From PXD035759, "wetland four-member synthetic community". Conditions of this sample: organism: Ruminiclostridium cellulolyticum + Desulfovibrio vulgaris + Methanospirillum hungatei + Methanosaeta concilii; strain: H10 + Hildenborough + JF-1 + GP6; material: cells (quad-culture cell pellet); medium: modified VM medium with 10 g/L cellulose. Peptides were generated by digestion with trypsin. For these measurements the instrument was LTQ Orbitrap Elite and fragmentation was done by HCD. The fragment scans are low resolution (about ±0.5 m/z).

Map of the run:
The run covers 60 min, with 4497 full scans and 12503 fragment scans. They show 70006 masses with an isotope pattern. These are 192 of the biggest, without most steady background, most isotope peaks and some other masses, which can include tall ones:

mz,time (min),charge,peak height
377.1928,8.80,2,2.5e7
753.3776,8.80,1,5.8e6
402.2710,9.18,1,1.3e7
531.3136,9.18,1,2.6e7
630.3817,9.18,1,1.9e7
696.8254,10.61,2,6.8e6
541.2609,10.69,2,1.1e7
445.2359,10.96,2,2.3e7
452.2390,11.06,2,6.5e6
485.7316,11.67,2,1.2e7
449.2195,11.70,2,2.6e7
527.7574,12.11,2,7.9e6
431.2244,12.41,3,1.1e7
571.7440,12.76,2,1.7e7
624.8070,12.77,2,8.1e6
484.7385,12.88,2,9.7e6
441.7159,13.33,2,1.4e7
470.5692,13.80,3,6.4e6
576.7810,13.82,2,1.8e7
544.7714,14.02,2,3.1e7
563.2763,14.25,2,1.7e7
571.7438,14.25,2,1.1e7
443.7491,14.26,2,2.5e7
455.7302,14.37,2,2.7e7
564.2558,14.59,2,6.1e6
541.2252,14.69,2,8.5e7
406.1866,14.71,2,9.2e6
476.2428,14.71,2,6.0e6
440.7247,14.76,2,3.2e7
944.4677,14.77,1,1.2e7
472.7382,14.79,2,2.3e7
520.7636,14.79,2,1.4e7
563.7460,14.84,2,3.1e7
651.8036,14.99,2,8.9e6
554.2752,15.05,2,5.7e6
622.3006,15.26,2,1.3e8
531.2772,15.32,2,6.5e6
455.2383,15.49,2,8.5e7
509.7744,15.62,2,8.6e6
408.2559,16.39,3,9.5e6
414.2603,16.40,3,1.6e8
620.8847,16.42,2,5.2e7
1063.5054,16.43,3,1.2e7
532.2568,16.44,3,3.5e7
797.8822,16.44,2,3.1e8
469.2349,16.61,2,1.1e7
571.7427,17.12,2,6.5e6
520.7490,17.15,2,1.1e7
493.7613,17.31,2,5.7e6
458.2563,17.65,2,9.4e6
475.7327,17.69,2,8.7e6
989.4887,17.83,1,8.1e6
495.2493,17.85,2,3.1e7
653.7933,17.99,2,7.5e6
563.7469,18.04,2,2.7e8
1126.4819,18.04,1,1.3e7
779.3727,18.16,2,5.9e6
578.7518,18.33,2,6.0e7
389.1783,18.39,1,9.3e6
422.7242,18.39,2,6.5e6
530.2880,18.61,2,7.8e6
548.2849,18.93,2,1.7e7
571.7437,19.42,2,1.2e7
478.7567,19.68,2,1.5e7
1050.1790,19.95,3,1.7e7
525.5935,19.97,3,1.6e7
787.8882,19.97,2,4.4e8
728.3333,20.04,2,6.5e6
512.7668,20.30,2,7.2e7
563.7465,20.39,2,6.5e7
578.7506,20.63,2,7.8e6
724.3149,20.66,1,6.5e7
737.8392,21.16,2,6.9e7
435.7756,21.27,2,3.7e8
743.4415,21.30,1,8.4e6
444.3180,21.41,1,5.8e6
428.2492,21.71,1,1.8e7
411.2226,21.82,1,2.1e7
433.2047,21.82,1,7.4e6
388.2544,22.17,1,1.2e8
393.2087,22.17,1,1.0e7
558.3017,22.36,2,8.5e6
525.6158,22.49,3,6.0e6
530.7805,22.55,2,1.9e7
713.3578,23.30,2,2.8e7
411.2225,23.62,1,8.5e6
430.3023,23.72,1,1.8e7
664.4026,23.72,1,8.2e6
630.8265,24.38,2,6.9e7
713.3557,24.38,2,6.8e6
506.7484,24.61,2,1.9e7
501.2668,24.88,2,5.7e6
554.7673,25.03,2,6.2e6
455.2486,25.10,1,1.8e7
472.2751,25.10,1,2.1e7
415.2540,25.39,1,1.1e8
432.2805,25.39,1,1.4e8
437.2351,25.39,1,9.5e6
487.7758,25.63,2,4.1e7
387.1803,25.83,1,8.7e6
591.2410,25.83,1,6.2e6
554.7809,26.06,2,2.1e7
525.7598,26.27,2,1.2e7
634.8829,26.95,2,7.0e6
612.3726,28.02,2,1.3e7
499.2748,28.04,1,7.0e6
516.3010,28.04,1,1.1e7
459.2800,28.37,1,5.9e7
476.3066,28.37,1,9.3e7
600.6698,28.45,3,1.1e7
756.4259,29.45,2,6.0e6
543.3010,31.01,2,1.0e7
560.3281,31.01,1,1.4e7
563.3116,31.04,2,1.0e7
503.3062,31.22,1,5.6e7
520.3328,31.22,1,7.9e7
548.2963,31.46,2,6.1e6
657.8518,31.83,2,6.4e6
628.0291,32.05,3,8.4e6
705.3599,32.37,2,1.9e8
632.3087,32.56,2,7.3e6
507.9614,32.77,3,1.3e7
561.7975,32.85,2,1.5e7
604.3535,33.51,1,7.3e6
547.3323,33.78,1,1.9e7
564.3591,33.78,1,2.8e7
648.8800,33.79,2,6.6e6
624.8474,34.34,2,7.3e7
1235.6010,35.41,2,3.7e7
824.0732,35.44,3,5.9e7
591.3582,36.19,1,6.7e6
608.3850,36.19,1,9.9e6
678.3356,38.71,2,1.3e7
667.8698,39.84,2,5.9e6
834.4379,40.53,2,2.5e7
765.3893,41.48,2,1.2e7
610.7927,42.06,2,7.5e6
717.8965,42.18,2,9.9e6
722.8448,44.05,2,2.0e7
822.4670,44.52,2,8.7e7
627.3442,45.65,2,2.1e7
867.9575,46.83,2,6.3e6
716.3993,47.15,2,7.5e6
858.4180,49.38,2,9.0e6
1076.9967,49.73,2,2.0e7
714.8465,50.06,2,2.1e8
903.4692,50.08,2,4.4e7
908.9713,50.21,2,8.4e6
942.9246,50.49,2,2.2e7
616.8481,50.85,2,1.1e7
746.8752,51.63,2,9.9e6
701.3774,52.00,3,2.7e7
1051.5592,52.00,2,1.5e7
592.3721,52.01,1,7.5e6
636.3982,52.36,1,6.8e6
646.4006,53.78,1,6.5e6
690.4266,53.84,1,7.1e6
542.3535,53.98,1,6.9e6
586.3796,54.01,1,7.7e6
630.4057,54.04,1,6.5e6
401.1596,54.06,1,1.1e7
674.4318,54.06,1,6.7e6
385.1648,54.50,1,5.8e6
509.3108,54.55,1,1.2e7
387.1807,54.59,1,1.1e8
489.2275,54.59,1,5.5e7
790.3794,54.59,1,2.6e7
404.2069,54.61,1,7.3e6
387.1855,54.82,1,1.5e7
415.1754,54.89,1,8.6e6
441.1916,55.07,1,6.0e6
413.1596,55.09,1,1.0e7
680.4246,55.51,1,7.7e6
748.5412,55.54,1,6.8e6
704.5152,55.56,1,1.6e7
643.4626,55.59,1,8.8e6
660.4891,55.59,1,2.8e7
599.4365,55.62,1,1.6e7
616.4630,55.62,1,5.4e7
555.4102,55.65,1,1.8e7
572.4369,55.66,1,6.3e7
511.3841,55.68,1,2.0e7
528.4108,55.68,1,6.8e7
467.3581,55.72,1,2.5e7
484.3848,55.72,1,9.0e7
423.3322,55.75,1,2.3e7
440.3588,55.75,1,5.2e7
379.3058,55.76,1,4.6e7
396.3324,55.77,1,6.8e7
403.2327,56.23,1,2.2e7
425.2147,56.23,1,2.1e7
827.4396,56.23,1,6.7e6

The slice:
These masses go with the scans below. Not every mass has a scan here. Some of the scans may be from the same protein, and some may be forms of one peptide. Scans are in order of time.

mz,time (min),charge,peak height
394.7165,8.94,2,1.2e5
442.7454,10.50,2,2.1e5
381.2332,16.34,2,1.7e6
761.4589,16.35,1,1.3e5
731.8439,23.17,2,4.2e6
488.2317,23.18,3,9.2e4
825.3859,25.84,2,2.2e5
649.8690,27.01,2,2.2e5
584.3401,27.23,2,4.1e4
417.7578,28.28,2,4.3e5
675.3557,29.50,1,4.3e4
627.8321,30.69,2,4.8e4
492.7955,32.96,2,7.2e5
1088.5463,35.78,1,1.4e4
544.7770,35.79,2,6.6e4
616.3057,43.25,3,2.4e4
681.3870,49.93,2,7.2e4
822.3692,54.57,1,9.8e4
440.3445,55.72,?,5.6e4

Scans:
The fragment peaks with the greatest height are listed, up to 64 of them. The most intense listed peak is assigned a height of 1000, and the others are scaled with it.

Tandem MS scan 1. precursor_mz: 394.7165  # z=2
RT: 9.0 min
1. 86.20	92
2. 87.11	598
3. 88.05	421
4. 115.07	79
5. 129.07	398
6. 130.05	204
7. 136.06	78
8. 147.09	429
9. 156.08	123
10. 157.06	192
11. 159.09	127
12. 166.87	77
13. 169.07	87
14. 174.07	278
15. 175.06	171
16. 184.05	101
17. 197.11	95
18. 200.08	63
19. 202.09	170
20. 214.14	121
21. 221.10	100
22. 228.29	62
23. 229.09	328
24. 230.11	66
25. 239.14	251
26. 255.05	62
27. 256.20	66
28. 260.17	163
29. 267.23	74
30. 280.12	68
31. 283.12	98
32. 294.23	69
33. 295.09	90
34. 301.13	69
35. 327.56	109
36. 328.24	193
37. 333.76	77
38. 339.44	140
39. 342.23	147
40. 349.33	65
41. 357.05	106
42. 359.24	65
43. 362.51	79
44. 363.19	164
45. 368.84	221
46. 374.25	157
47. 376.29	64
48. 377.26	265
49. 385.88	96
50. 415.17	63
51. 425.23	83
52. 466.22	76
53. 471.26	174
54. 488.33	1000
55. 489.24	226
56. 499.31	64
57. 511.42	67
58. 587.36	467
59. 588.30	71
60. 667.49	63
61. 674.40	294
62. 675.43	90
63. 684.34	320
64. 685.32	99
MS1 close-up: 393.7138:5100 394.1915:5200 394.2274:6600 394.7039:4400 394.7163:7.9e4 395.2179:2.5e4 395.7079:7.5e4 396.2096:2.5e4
Ranked matches:
* NSVNNIK - 99%
Peaks accounted for: 86.20: imm(L/I) | 87.11: a1 | 129.07: y1-H2O | 147.09: y1 | 174.07: a2 | 184.05: b2-H2O | 202.09: b2 | 260.17: y2 | 283.12: b3-H2O | 294.23: y5 2+ | 301.13: b3 | 374.25: y3 | 385.88: precursor-H2O 2+ | 415.17: b4 | 471.26: y4-NH3 | 488.33: y4 | 489.24: y4 isotope | 587.36: y5 | 588.30: y5 isotope | 674.40: y6 | 675.43: y6 isotope

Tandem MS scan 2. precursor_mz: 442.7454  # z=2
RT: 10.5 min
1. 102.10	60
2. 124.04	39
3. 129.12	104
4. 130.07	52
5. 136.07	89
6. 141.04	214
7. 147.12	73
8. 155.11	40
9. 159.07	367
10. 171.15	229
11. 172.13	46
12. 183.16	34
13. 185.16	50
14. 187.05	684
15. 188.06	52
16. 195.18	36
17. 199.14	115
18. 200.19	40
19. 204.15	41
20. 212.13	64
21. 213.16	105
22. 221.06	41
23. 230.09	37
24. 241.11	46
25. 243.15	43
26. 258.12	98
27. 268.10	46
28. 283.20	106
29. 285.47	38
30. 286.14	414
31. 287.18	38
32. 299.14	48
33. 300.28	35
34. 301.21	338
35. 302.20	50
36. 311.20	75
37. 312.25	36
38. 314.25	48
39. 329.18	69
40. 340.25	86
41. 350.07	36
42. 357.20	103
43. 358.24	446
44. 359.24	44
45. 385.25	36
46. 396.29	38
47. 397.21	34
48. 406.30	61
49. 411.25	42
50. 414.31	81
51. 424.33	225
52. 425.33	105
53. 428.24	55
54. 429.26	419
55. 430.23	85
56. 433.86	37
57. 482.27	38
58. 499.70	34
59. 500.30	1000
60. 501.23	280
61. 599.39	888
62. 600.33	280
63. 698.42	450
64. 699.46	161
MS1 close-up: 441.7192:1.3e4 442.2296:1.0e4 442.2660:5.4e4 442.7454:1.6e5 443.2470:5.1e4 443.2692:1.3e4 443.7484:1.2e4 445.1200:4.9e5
Ranked matches:
* GEVVAAGPGK - 99%
Peaks accounted for: 129.12: y1-H2O | 147.12: y1 | 159.07: a2 | 187.05: b2 | 204.15: y2 | 258.12: a3 | 268.10: b3-H2O | 283.20: y3-H2O | 286.14: b3 | 301.21: y3 | 340.25: y4-H2O | 357.20: a4 | 358.24: y4 | 359.24: y4 isotope | 385.25: b4 | 411.25: y5-H2O | 414.31: y9 2+ | 428.24: a5 | 429.26: y5 | 430.23: y5 isotope | 482.27: y6-H2O | 500.30: y6 | 501.23: y6 isotope | 599.39: y7 | 600.33: y7 isotope | 698.42: y8 | 699.46: y8 isotope

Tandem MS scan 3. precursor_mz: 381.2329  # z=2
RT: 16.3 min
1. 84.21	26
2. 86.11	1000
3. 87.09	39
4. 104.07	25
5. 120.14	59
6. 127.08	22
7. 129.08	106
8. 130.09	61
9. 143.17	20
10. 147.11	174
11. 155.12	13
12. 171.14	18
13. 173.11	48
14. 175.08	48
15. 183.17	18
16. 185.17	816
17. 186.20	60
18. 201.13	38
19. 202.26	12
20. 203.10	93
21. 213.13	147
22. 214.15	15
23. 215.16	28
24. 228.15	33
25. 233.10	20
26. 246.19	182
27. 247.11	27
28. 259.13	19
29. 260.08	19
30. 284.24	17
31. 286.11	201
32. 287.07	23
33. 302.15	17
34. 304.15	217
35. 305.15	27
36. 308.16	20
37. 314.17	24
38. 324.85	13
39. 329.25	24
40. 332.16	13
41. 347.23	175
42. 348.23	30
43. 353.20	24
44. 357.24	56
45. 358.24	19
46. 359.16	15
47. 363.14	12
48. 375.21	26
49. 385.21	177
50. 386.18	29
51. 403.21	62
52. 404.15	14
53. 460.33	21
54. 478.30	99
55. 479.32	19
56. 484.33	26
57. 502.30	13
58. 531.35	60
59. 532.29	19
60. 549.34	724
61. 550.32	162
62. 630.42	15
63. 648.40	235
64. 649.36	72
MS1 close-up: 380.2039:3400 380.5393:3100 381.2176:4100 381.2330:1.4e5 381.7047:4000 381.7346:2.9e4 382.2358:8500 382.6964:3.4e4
Ranked matches:
* LVAMTVK - 99%
Peaks accounted for: 104.07: imm(M) | 129.08: y1-H2O | 147.11: y1 | 185.17: a2 | 213.13: b2 | 228.15: y2-H2O | 246.19: y2 | 329.25: y3-H2O | 347.23: y3 | 460.33: y4-H2O | 478.30: y4 | 479.32: y4 isotope | 531.35: y5-H2O | 549.34: y5 | 550.32: y5 isotope | 648.40: y6 | 649.36: y6 isotope

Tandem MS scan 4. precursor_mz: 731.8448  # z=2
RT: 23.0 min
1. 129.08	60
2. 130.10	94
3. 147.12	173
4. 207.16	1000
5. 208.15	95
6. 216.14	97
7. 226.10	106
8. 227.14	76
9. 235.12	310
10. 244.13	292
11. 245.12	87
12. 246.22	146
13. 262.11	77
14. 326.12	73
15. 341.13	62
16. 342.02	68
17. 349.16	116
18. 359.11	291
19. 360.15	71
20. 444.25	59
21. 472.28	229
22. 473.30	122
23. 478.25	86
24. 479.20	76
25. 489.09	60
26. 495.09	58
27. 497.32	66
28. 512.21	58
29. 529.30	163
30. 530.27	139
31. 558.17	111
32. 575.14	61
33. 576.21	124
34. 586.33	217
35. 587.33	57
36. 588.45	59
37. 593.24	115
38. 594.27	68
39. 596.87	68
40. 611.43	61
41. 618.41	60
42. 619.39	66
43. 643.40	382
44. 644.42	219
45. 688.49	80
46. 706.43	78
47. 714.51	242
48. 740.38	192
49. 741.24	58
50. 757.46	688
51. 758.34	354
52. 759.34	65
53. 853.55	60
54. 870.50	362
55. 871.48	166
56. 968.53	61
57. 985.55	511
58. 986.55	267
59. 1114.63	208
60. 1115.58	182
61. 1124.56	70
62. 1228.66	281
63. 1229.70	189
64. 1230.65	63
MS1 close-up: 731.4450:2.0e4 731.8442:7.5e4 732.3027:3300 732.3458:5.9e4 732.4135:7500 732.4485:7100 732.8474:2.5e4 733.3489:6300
Ranked matches:
* SFNEDINGGGPEVK - 99%
Peaks accounted for: 129.08: y1-H2O | 130.10: y1-NH3 | 147.12: y1 | 207.16: a2 | 235.12: b2 | 246.22: y2 | 349.16: b3 | 472.28: y4 | 478.25: b4 | 512.21: y5-NH3 | 529.30: y5 | 575.14: b5-H2O | 576.21: b5-NH3 | 586.33: y6 | 587.33: y6 isotope | 593.24: b5 | 643.40: y7 | 706.43: b6 | 740.38: y8-NH3 | 741.24: y8-NH3 isotope | 757.46: y8 | 758.34: y8 isotope | 853.55: y9-NH3 | 870.50: y9 | 871.48: y9 isotope | 968.53: y10-NH3 | 985.55: y10 | 986.55: y10 isotope | 1114.63: y11 | 1115.58: y11 isotope | 1228.66: y12 | 1229.70: y12 isotope

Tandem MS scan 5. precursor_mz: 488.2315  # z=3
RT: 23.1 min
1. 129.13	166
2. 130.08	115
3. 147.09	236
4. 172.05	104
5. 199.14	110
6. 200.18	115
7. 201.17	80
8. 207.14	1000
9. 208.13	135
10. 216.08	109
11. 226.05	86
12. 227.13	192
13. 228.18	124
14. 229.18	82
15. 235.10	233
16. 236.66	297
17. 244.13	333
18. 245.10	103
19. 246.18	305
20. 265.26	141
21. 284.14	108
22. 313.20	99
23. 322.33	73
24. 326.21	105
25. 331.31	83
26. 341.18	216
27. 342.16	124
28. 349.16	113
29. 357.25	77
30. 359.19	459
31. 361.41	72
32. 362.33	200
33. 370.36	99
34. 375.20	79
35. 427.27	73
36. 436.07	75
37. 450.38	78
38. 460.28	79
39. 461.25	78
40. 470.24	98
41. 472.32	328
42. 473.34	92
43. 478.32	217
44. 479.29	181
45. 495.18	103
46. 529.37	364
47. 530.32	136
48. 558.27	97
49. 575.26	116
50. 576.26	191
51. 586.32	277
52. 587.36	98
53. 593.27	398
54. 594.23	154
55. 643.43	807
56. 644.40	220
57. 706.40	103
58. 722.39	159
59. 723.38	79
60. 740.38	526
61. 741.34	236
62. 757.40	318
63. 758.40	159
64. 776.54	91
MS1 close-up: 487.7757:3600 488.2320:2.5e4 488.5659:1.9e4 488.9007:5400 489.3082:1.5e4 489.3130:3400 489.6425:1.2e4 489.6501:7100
Same neutral mass as scan 4, in a different charge state and at about the same time. Shared peaks include that scan's b6, y1, y2, y4, y5, y6, y7 and y8.
Ranked matches:
* SFNEDINGGGPEVK - 99%
Peaks accounted for: 129.13: y1-H2O | 147.09: y1 | 207.14: a2 | 235.10: b2 | 236.66: y4 2+ | 246.18: y2 | 265.26: y5 2+ | 322.33: y7 2+ | 349.16: b3 | 357.25: y3-H2O | 375.20: y3 | 436.07: y9 2+ | 460.28: b4-H2O | 472.32: y4 | 473.34: y4 isotope | 529.37: y5 | 530.32: y5 isotope | 558.27: y11 2+ | 575.26: b5-H2O | 576.26: b5-NH3 | 586.32: y6 | 587.36: y6 isotope | 593.27: b5 | 594.23: b5 isotope | 643.43: y7 | 644.40: y7 isotope | 706.40: b6 | 757.40: y8 | 758.40: y8 isotope

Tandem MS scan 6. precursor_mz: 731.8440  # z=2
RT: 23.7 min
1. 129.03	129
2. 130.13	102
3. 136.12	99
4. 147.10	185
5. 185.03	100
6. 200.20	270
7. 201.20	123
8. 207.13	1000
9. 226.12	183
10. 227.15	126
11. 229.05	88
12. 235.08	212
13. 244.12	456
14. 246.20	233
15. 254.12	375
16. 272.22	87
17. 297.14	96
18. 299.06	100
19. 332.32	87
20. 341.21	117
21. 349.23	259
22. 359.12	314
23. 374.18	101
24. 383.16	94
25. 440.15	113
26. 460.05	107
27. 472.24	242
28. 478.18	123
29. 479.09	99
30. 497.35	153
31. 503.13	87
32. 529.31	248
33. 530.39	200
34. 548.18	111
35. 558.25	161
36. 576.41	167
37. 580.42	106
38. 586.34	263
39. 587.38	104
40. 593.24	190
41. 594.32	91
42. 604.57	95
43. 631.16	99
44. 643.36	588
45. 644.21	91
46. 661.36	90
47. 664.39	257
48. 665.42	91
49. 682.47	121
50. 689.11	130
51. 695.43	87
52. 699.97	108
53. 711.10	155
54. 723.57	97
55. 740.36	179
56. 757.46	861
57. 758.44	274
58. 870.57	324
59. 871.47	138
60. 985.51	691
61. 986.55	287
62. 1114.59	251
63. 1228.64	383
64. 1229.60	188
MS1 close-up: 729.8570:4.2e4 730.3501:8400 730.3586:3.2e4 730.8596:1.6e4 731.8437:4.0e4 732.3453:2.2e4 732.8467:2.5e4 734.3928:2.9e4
The same neutral mass as scan 5, at another charge. The peaks in common include that scan's b5, y1, y2, y4, y5, y6, y7 and y8.
Ranked matches:
* SFNEDINGGGPEVK - 99%
Peaks accounted for: 129.03: y1-H2O | 147.10: y1 | 207.13: a2 | 235.08: b2 | 246.20: y2 | 349.23: b3 | 472.24: y4 | 478.18: b4 | 529.31: y5 | 586.34: y6 | 587.38: y6 isotope | 593.24: b5 | 594.32: b5 isotope | 643.36: y7 | 644.21: y7 isotope | 740.36: y8-NH3 | 757.46: y8 | 758.44: y8 isotope | 870.57: y9 | 871.47: y9 isotope | 985.51: y10 | 986.55: y10 isotope | 1114.59: y11 | 1228.64: y12 | 1229.60: y12 isotope

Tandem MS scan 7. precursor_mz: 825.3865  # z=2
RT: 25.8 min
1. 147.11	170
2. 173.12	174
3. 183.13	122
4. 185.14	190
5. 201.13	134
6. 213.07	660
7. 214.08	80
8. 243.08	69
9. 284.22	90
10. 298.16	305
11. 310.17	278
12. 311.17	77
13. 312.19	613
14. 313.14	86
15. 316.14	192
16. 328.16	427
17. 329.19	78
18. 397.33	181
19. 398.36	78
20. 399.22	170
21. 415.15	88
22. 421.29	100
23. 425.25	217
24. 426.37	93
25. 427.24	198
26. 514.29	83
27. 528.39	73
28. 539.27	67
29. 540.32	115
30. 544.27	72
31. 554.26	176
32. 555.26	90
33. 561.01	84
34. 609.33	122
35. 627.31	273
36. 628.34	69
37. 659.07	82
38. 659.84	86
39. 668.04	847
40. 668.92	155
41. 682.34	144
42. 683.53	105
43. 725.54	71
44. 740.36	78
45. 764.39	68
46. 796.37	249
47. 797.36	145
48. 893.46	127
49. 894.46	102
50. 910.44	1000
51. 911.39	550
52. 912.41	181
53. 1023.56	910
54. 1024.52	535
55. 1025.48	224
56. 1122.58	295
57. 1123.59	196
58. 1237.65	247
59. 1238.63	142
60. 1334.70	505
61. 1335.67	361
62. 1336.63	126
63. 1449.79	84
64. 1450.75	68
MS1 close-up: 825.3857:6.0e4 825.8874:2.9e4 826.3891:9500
Ranked matches:
* LSDPDVINNQDEYK - 99%
Peaks accounted for: 147.11: y1 | 173.12: a2 | 183.13: b2-H2O | 201.13: b2 | 298.16: b3-H2O | 310.17: y2 | 316.14: b3 | 421.29: y3-H2O | 528.39: b5 | 554.26: y4 | 609.33: b6-H2O | 627.31: b6 | 628.34: b6 isotope | 668.04: y11 2+ | 682.34: y5 | 725.54: y12 2+ | 740.36: b7 | 796.37: y6 | 797.36: y6 isotope | 893.46: y7-NH3 | 910.44: y7 | 911.39: y7 isotope | 1023.56: y8 | 1024.52: y8 isotope | 1122.58: y9 | 1123.59: y9 isotope | 1237.65: y10 | 1238.63: y10 isotope | 1334.70: y11 | 1335.67: y11 isotope | 1449.79: y12 | 1450.75: y12 isotope

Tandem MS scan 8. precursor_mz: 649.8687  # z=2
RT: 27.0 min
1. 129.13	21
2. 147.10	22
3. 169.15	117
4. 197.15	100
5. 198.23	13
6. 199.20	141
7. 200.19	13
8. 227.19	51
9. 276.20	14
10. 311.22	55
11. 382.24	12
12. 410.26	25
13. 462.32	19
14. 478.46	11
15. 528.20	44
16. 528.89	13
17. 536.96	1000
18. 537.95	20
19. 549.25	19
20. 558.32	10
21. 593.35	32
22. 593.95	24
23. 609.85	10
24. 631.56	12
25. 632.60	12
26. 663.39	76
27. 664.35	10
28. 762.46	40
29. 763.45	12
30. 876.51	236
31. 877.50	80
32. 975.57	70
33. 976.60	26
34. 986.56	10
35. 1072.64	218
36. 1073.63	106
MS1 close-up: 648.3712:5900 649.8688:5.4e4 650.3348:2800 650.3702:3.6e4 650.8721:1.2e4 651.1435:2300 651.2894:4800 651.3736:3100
Ranked matches:
* LLPVNVNSSVEK - 99%
Peaks accounted for: 129.13: y1-H2O | 147.10: y1 | 199.20: a2 | 227.19: b2 | 276.20: y2 | 462.32: y4 | 536.96: y10 2+ | 593.35: y11 2+ | 663.39: y6 | 664.35: y6 isotope | 762.46: y7 | 763.45: y7 isotope | 876.51: y8 | 877.50: y8 isotope | 975.57: y9 | 976.60: y9 isotope | 1072.64: y10 | 1073.63: y10 isotope

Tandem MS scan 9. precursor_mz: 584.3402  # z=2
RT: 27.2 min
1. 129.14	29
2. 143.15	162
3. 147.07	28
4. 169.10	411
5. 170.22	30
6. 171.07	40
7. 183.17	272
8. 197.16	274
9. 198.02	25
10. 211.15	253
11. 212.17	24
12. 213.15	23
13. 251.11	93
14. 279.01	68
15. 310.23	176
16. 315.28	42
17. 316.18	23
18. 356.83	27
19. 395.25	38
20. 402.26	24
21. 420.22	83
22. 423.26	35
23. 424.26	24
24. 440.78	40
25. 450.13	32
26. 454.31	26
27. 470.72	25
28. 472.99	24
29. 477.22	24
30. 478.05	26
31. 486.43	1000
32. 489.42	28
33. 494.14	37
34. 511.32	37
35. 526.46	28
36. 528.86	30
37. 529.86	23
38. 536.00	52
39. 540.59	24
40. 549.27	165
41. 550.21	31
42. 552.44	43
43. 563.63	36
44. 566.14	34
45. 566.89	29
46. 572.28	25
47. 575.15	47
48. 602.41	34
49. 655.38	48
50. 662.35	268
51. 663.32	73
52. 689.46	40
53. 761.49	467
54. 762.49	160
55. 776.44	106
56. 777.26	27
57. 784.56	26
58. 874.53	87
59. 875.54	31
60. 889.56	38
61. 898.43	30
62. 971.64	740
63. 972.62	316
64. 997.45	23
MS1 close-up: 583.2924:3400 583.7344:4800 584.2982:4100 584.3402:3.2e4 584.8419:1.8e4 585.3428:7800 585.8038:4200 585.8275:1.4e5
Ranked matches:
* PVPIVIESTGR - 99%
Peaks accounted for: 169.10: a2 | 197.16: b2 | 315.28: y3-H2O | 402.26: y4-H2O | 420.22: y4 | 486.43: y9 2+ | 549.27: y5 | 550.21: y5 isotope | 662.35: y6 | 663.32: y6 isotope | 761.49: y7 | 762.49: y7 isotope | 874.53: y8 | 875.54: y8 isotope | 971.64: y9 | 972.62: y9 isotope

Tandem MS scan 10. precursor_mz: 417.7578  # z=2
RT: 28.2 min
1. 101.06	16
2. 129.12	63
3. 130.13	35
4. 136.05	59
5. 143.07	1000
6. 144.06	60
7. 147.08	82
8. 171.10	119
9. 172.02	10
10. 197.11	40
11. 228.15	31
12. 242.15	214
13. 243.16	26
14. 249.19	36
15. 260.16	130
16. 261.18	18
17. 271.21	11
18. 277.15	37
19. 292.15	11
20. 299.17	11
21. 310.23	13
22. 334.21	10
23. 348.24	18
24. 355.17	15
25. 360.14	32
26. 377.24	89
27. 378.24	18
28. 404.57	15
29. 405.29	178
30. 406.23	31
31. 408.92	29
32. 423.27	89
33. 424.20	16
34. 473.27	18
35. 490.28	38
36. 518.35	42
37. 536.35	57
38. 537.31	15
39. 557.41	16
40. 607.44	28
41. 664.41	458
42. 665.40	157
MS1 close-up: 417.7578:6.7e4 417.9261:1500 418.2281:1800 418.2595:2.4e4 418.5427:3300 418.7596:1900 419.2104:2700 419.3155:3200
Ranked matches:
* GIGALYIK - 99%
Peaks accounted for: 129.12: y1-H2O | 136.05: imm(Y) | 143.07: a2 | 147.08: y1 | 171.10: b2 | 228.15: b3 | 242.15: y2-H2O | 260.16: y2 | 299.17: b4 | 405.29: y3-H2O | 408.92: precursor-H2O 2+ | 423.27: y3 | 424.20: y3 isotope | 518.35: y4-H2O | 536.35: y4 | 537.31: y4 isotope | 607.44: y5 | 664.41: y6 | 665.40: y6 isotope

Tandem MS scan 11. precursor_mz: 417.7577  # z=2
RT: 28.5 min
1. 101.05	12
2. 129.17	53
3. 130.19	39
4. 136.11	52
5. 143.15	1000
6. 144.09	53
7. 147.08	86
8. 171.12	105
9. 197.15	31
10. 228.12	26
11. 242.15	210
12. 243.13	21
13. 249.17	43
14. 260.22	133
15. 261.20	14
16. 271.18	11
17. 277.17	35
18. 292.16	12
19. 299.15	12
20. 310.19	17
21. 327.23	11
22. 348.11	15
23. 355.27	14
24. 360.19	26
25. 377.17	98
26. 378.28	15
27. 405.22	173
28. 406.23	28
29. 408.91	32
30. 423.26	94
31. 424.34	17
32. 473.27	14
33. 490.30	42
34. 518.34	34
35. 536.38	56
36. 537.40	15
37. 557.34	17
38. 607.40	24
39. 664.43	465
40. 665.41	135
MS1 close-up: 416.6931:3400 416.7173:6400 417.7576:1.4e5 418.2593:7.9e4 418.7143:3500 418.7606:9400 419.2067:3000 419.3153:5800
The same precursor as scan 10 and at about the same time. Recurring here: that scan's b3, b4, y1, y2, y3, y4, y5 and y6.
Ranked matches:
* GIGALYIK - 99%
Peaks accounted for: 129.17: y1-H2O | 136.11: imm(Y) | 143.15: a2 | 147.08: y1 | 171.12: b2 | 228.12: b3 | 242.15: y2-H2O | 260.22: y2 | 299.15: b4 | 405.22: y3-H2O | 408.91: precursor-H2O 2+ | 423.26: y3 | 424.34: y3 isotope | 518.34: y4-H2O | 536.38: y4 | 537.40: y4 isotope | 607.40: y5 | 664.43: y6 | 665.41: y6 isotope

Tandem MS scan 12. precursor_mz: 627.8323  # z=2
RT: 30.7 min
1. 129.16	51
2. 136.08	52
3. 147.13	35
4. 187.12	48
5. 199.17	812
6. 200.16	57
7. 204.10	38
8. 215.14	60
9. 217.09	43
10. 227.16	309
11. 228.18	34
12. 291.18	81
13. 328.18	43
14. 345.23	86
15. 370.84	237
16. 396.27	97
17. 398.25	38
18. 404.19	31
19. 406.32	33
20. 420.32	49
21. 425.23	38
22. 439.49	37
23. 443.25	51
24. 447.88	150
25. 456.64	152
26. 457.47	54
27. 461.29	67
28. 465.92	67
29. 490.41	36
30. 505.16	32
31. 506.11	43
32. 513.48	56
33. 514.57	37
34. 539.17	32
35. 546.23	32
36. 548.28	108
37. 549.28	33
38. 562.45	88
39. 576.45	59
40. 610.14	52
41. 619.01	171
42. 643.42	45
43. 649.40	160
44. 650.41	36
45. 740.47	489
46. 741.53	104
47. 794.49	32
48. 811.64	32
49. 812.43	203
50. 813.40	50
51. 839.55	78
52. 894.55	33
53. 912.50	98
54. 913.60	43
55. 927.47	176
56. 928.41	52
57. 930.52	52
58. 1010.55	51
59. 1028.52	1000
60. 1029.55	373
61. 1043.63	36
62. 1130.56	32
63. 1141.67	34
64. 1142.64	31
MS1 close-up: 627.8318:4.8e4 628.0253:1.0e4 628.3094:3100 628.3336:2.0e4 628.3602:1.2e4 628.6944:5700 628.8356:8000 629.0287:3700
Ranked matches:
* LITDYTSGLSGK - 99%
Peaks accounted for: 129.16: y1-H2O | 136.08: imm(Y) | 147.13: y1 | 187.12: y2-NH3 | 199.17: a2 | 204.10: y2 | 227.16: b2 | 291.18: y3 | 328.18: b3 | 404.19: y4 | 425.23: b4-H2O | 461.29: y5 | 548.28: y6 | 549.28: y6 isotope | 562.45: y11-H2O 2+ | 619.01: precursor-H2O 2+ | 649.40: y7 | 650.41: y7 isotope | 812.43: y8 | 813.40: y8 isotope | 927.47: y9 | 928.41: y9 isotope | 1010.55: y10-H2O | 1028.52: y10 | 1029.55: y10 isotope | 1141.67: y11 | 1142.64: y11 isotope

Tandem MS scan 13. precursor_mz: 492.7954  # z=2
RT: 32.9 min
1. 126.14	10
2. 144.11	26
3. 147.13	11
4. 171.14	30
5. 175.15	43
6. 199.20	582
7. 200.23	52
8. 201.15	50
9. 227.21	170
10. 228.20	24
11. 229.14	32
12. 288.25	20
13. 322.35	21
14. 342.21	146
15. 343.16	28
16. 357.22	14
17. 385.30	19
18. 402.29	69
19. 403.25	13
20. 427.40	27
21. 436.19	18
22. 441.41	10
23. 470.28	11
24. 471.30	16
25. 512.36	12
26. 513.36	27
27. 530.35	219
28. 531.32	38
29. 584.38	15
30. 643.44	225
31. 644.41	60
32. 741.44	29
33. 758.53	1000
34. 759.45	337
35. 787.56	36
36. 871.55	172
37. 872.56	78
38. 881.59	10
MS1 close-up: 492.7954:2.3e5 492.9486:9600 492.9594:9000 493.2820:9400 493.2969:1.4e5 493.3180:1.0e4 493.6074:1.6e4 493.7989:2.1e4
Ranked matches:
* LLDIQNIR - 90%
* LIDIQNIR - 5%
Leucine and isoleucine cannot be told apart here.
Peaks accounted for, taking the likeliest candidate: 175.15: y1 | 199.20: a2 | 227.21: b2 | 288.25: y2 | 322.35: y5 2+ | 342.21: b3 | 402.29: y3 | 403.25: y3 isotope | 513.36: y4-NH3 | 530.35: y4 | 531.32: y4 isotope | 643.44: y5 | 644.41: y5 isotope | 741.44: y6-NH3 | 758.53: y6 | 759.45: y6 isotope | 871.55: y7 | 872.56: y7 isotope

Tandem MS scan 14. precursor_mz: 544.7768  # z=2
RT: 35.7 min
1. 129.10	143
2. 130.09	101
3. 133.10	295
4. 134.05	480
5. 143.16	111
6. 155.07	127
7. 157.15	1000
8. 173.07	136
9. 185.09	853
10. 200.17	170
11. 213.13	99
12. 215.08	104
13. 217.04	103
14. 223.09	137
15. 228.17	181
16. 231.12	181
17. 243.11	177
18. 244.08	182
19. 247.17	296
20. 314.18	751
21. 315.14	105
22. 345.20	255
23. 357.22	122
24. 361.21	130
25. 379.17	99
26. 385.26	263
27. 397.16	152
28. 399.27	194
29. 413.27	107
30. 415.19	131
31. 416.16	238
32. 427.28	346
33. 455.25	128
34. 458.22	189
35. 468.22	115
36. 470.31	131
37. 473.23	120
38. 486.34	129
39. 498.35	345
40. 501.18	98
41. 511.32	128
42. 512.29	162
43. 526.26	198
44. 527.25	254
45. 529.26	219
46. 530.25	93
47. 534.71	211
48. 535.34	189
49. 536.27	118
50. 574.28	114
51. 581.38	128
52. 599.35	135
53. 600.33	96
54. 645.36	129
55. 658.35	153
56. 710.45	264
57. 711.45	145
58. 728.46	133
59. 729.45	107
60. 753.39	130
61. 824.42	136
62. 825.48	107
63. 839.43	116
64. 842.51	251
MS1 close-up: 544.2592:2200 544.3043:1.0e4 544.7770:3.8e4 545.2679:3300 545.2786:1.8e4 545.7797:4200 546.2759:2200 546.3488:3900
Ranked matches:
* AIEIATENLD - 99%
Peaks accounted for: 134.05: y1 | 157.15: a2 | 185.09: b2 | 247.17: y2 | 314.18: b3 | 361.21: y3 | 399.27: a4 | 427.28: b4 | 473.23: y4-NH3 | 498.35: b5 | 574.28: y5-NH3 | 581.38: b6-H2O | 599.35: b6 | 728.46: b7 | 824.42: b8-H2O | 842.51: b8

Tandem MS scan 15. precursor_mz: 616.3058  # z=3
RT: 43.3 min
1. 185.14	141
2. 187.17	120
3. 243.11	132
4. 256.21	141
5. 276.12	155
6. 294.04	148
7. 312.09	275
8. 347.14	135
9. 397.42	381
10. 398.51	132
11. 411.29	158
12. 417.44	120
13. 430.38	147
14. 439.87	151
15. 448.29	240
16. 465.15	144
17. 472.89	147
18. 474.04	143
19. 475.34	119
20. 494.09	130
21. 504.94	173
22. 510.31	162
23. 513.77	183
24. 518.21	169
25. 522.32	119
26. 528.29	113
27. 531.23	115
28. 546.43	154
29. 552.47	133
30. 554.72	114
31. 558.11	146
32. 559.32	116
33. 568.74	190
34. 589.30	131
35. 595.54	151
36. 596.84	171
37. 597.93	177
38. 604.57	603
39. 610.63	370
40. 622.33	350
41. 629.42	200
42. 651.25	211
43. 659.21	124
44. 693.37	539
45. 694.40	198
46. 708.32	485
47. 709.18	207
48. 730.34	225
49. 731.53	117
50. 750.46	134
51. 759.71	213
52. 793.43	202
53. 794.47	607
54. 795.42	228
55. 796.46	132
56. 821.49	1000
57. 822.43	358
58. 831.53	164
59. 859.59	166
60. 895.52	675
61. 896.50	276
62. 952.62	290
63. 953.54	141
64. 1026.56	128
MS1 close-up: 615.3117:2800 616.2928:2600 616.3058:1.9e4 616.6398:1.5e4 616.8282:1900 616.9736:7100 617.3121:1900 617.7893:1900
Ranked matches:
* SSHPIEGLMTTAM(ox)QSIK - 99%
Peaks accounted for: 294.04: b3-H2O | 312.09: b3 | 347.14: y3 | 411.29: b8 2+ | 448.29: y8 2+ | 475.34: y4 | 513.77: y9 2+ | 522.32: b5 | 604.57: b12-H2O 2+ | 610.63: precursor-H2O 3+ | 622.33: y5 | 651.25: b6 | 693.37: y6 | 694.40: y6 isotope | 708.32: b7 | 709.18: b7 isotope | 794.47: y7 or b15 2+ | 821.49: b8 | 822.43: b8 isotope | 895.52: y8 | 896.50: y8 isotope | 952.62: b9 | 953.54: b9 isotope | 1026.56: y9

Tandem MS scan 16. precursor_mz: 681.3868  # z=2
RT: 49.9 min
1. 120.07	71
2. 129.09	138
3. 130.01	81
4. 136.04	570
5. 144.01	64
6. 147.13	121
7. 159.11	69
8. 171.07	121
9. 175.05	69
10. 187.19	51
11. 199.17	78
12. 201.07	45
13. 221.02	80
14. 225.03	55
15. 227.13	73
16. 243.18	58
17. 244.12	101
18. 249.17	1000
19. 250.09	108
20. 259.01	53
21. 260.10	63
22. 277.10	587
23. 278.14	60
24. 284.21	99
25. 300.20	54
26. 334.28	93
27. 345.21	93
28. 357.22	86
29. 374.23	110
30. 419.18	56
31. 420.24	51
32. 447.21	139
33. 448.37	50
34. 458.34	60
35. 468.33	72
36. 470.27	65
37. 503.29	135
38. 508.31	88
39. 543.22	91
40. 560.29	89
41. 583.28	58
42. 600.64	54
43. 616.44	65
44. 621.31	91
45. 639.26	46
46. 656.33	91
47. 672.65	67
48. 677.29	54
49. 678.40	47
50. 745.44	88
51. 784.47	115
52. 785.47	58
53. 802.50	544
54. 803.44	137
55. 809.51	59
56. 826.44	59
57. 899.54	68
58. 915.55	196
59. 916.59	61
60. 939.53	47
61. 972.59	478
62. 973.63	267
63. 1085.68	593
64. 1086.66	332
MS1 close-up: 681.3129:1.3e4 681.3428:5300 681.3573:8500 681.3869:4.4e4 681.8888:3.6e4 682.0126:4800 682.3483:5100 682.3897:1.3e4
Ranked matches:
* YILGLGEIENIK - 99%
Peaks accounted for: 129.09: y1-H2O | 147.13: y1 | 243.18: y2-NH3 | 249.17: a2 | 277.10: b2 | 357.22: y3-NH3 | 374.23: y3 | 447.21: b4 | 448.37: b4 isotope | 458.34: y8 2+ | 503.29: y4 | 560.29: b5 | 616.44: y5 | 745.44: y6 | 784.47: y7-H2O | 802.50: y7 | 803.44: y7 isotope | 915.55: y8 | 916.59: y8 isotope | 972.59: y9 | 973.63: y9 isotope | 1085.68: y10 | 1086.66: y10 isotope

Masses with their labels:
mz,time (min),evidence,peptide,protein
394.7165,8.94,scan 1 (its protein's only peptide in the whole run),NSVNNIK,trmFO (rests on one peptide)
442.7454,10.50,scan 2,GEVVAAGPGK,groES
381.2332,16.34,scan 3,LVAMTVK,groES
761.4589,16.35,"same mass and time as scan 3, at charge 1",LVAMTVK,groES
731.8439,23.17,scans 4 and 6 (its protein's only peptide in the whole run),SFNEDINGGGPEVK,Uncharacterized protein (B8I1F2) (rests on one peptide)
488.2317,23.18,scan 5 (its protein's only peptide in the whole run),SFNEDINGGGPEVK,Uncharacterized protein (B8I1F2) (rests on one peptide)
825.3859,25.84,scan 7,LSDPDVINNQDEYK,prfA
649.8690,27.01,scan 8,LLPVNVNSSVEK,Sporulation protein YtfJ (B8I2V2)
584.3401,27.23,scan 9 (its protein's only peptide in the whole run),PVPIVIESTGR,clpP (rests on one peptide)
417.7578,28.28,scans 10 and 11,GIGALYIK,iscS
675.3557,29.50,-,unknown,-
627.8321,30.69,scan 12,LITDYTSGLSGK,Beta-lactamase class A-like protein (B8I7U7)
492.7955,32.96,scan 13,LLDIQNIR,Beta-lactamase class A-like protein (B8I7U7)
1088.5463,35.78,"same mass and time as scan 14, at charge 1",AIEIATENLD,iscS
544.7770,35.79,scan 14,AIEIATENLD,iscS
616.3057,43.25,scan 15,SSHPIEGLMTTAM(ox)QSIK,Sporulation protein YtfJ (B8I2V2)
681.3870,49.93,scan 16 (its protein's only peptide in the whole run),YILGLGEIENIK,cellulase (B8I0L4) (rests on one peptide)
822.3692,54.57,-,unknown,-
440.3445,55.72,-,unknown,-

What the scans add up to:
- Scans 2 and 3: 2 peptides of Co-chaperonin GroES (groES, Q72AL5, Nitratidesulfovibrio vulgaris). These scans cover residues 38-47 and 54-60 of its 95 residues.
- Scans 8 and 15: 2 peptides of Sporulation protein YtfJ (Ccel_1744, B8I2V2). These scans cover residues 2-18 and 101-112 of its 152 residues.
- Scans 10, 11 and 14: 2 peptides of Cysteine desulfurase IscS (iscS, B8I3D7). These scans cover residues 210-217 and 251-260 of its 393 residues.
- Scans 12 and 13: 2 peptides of Beta-lactamase class A-like protein (Ccel_0725, B8I7U7). These scans cover residues 122-133 and 231-238 of its 370 residues.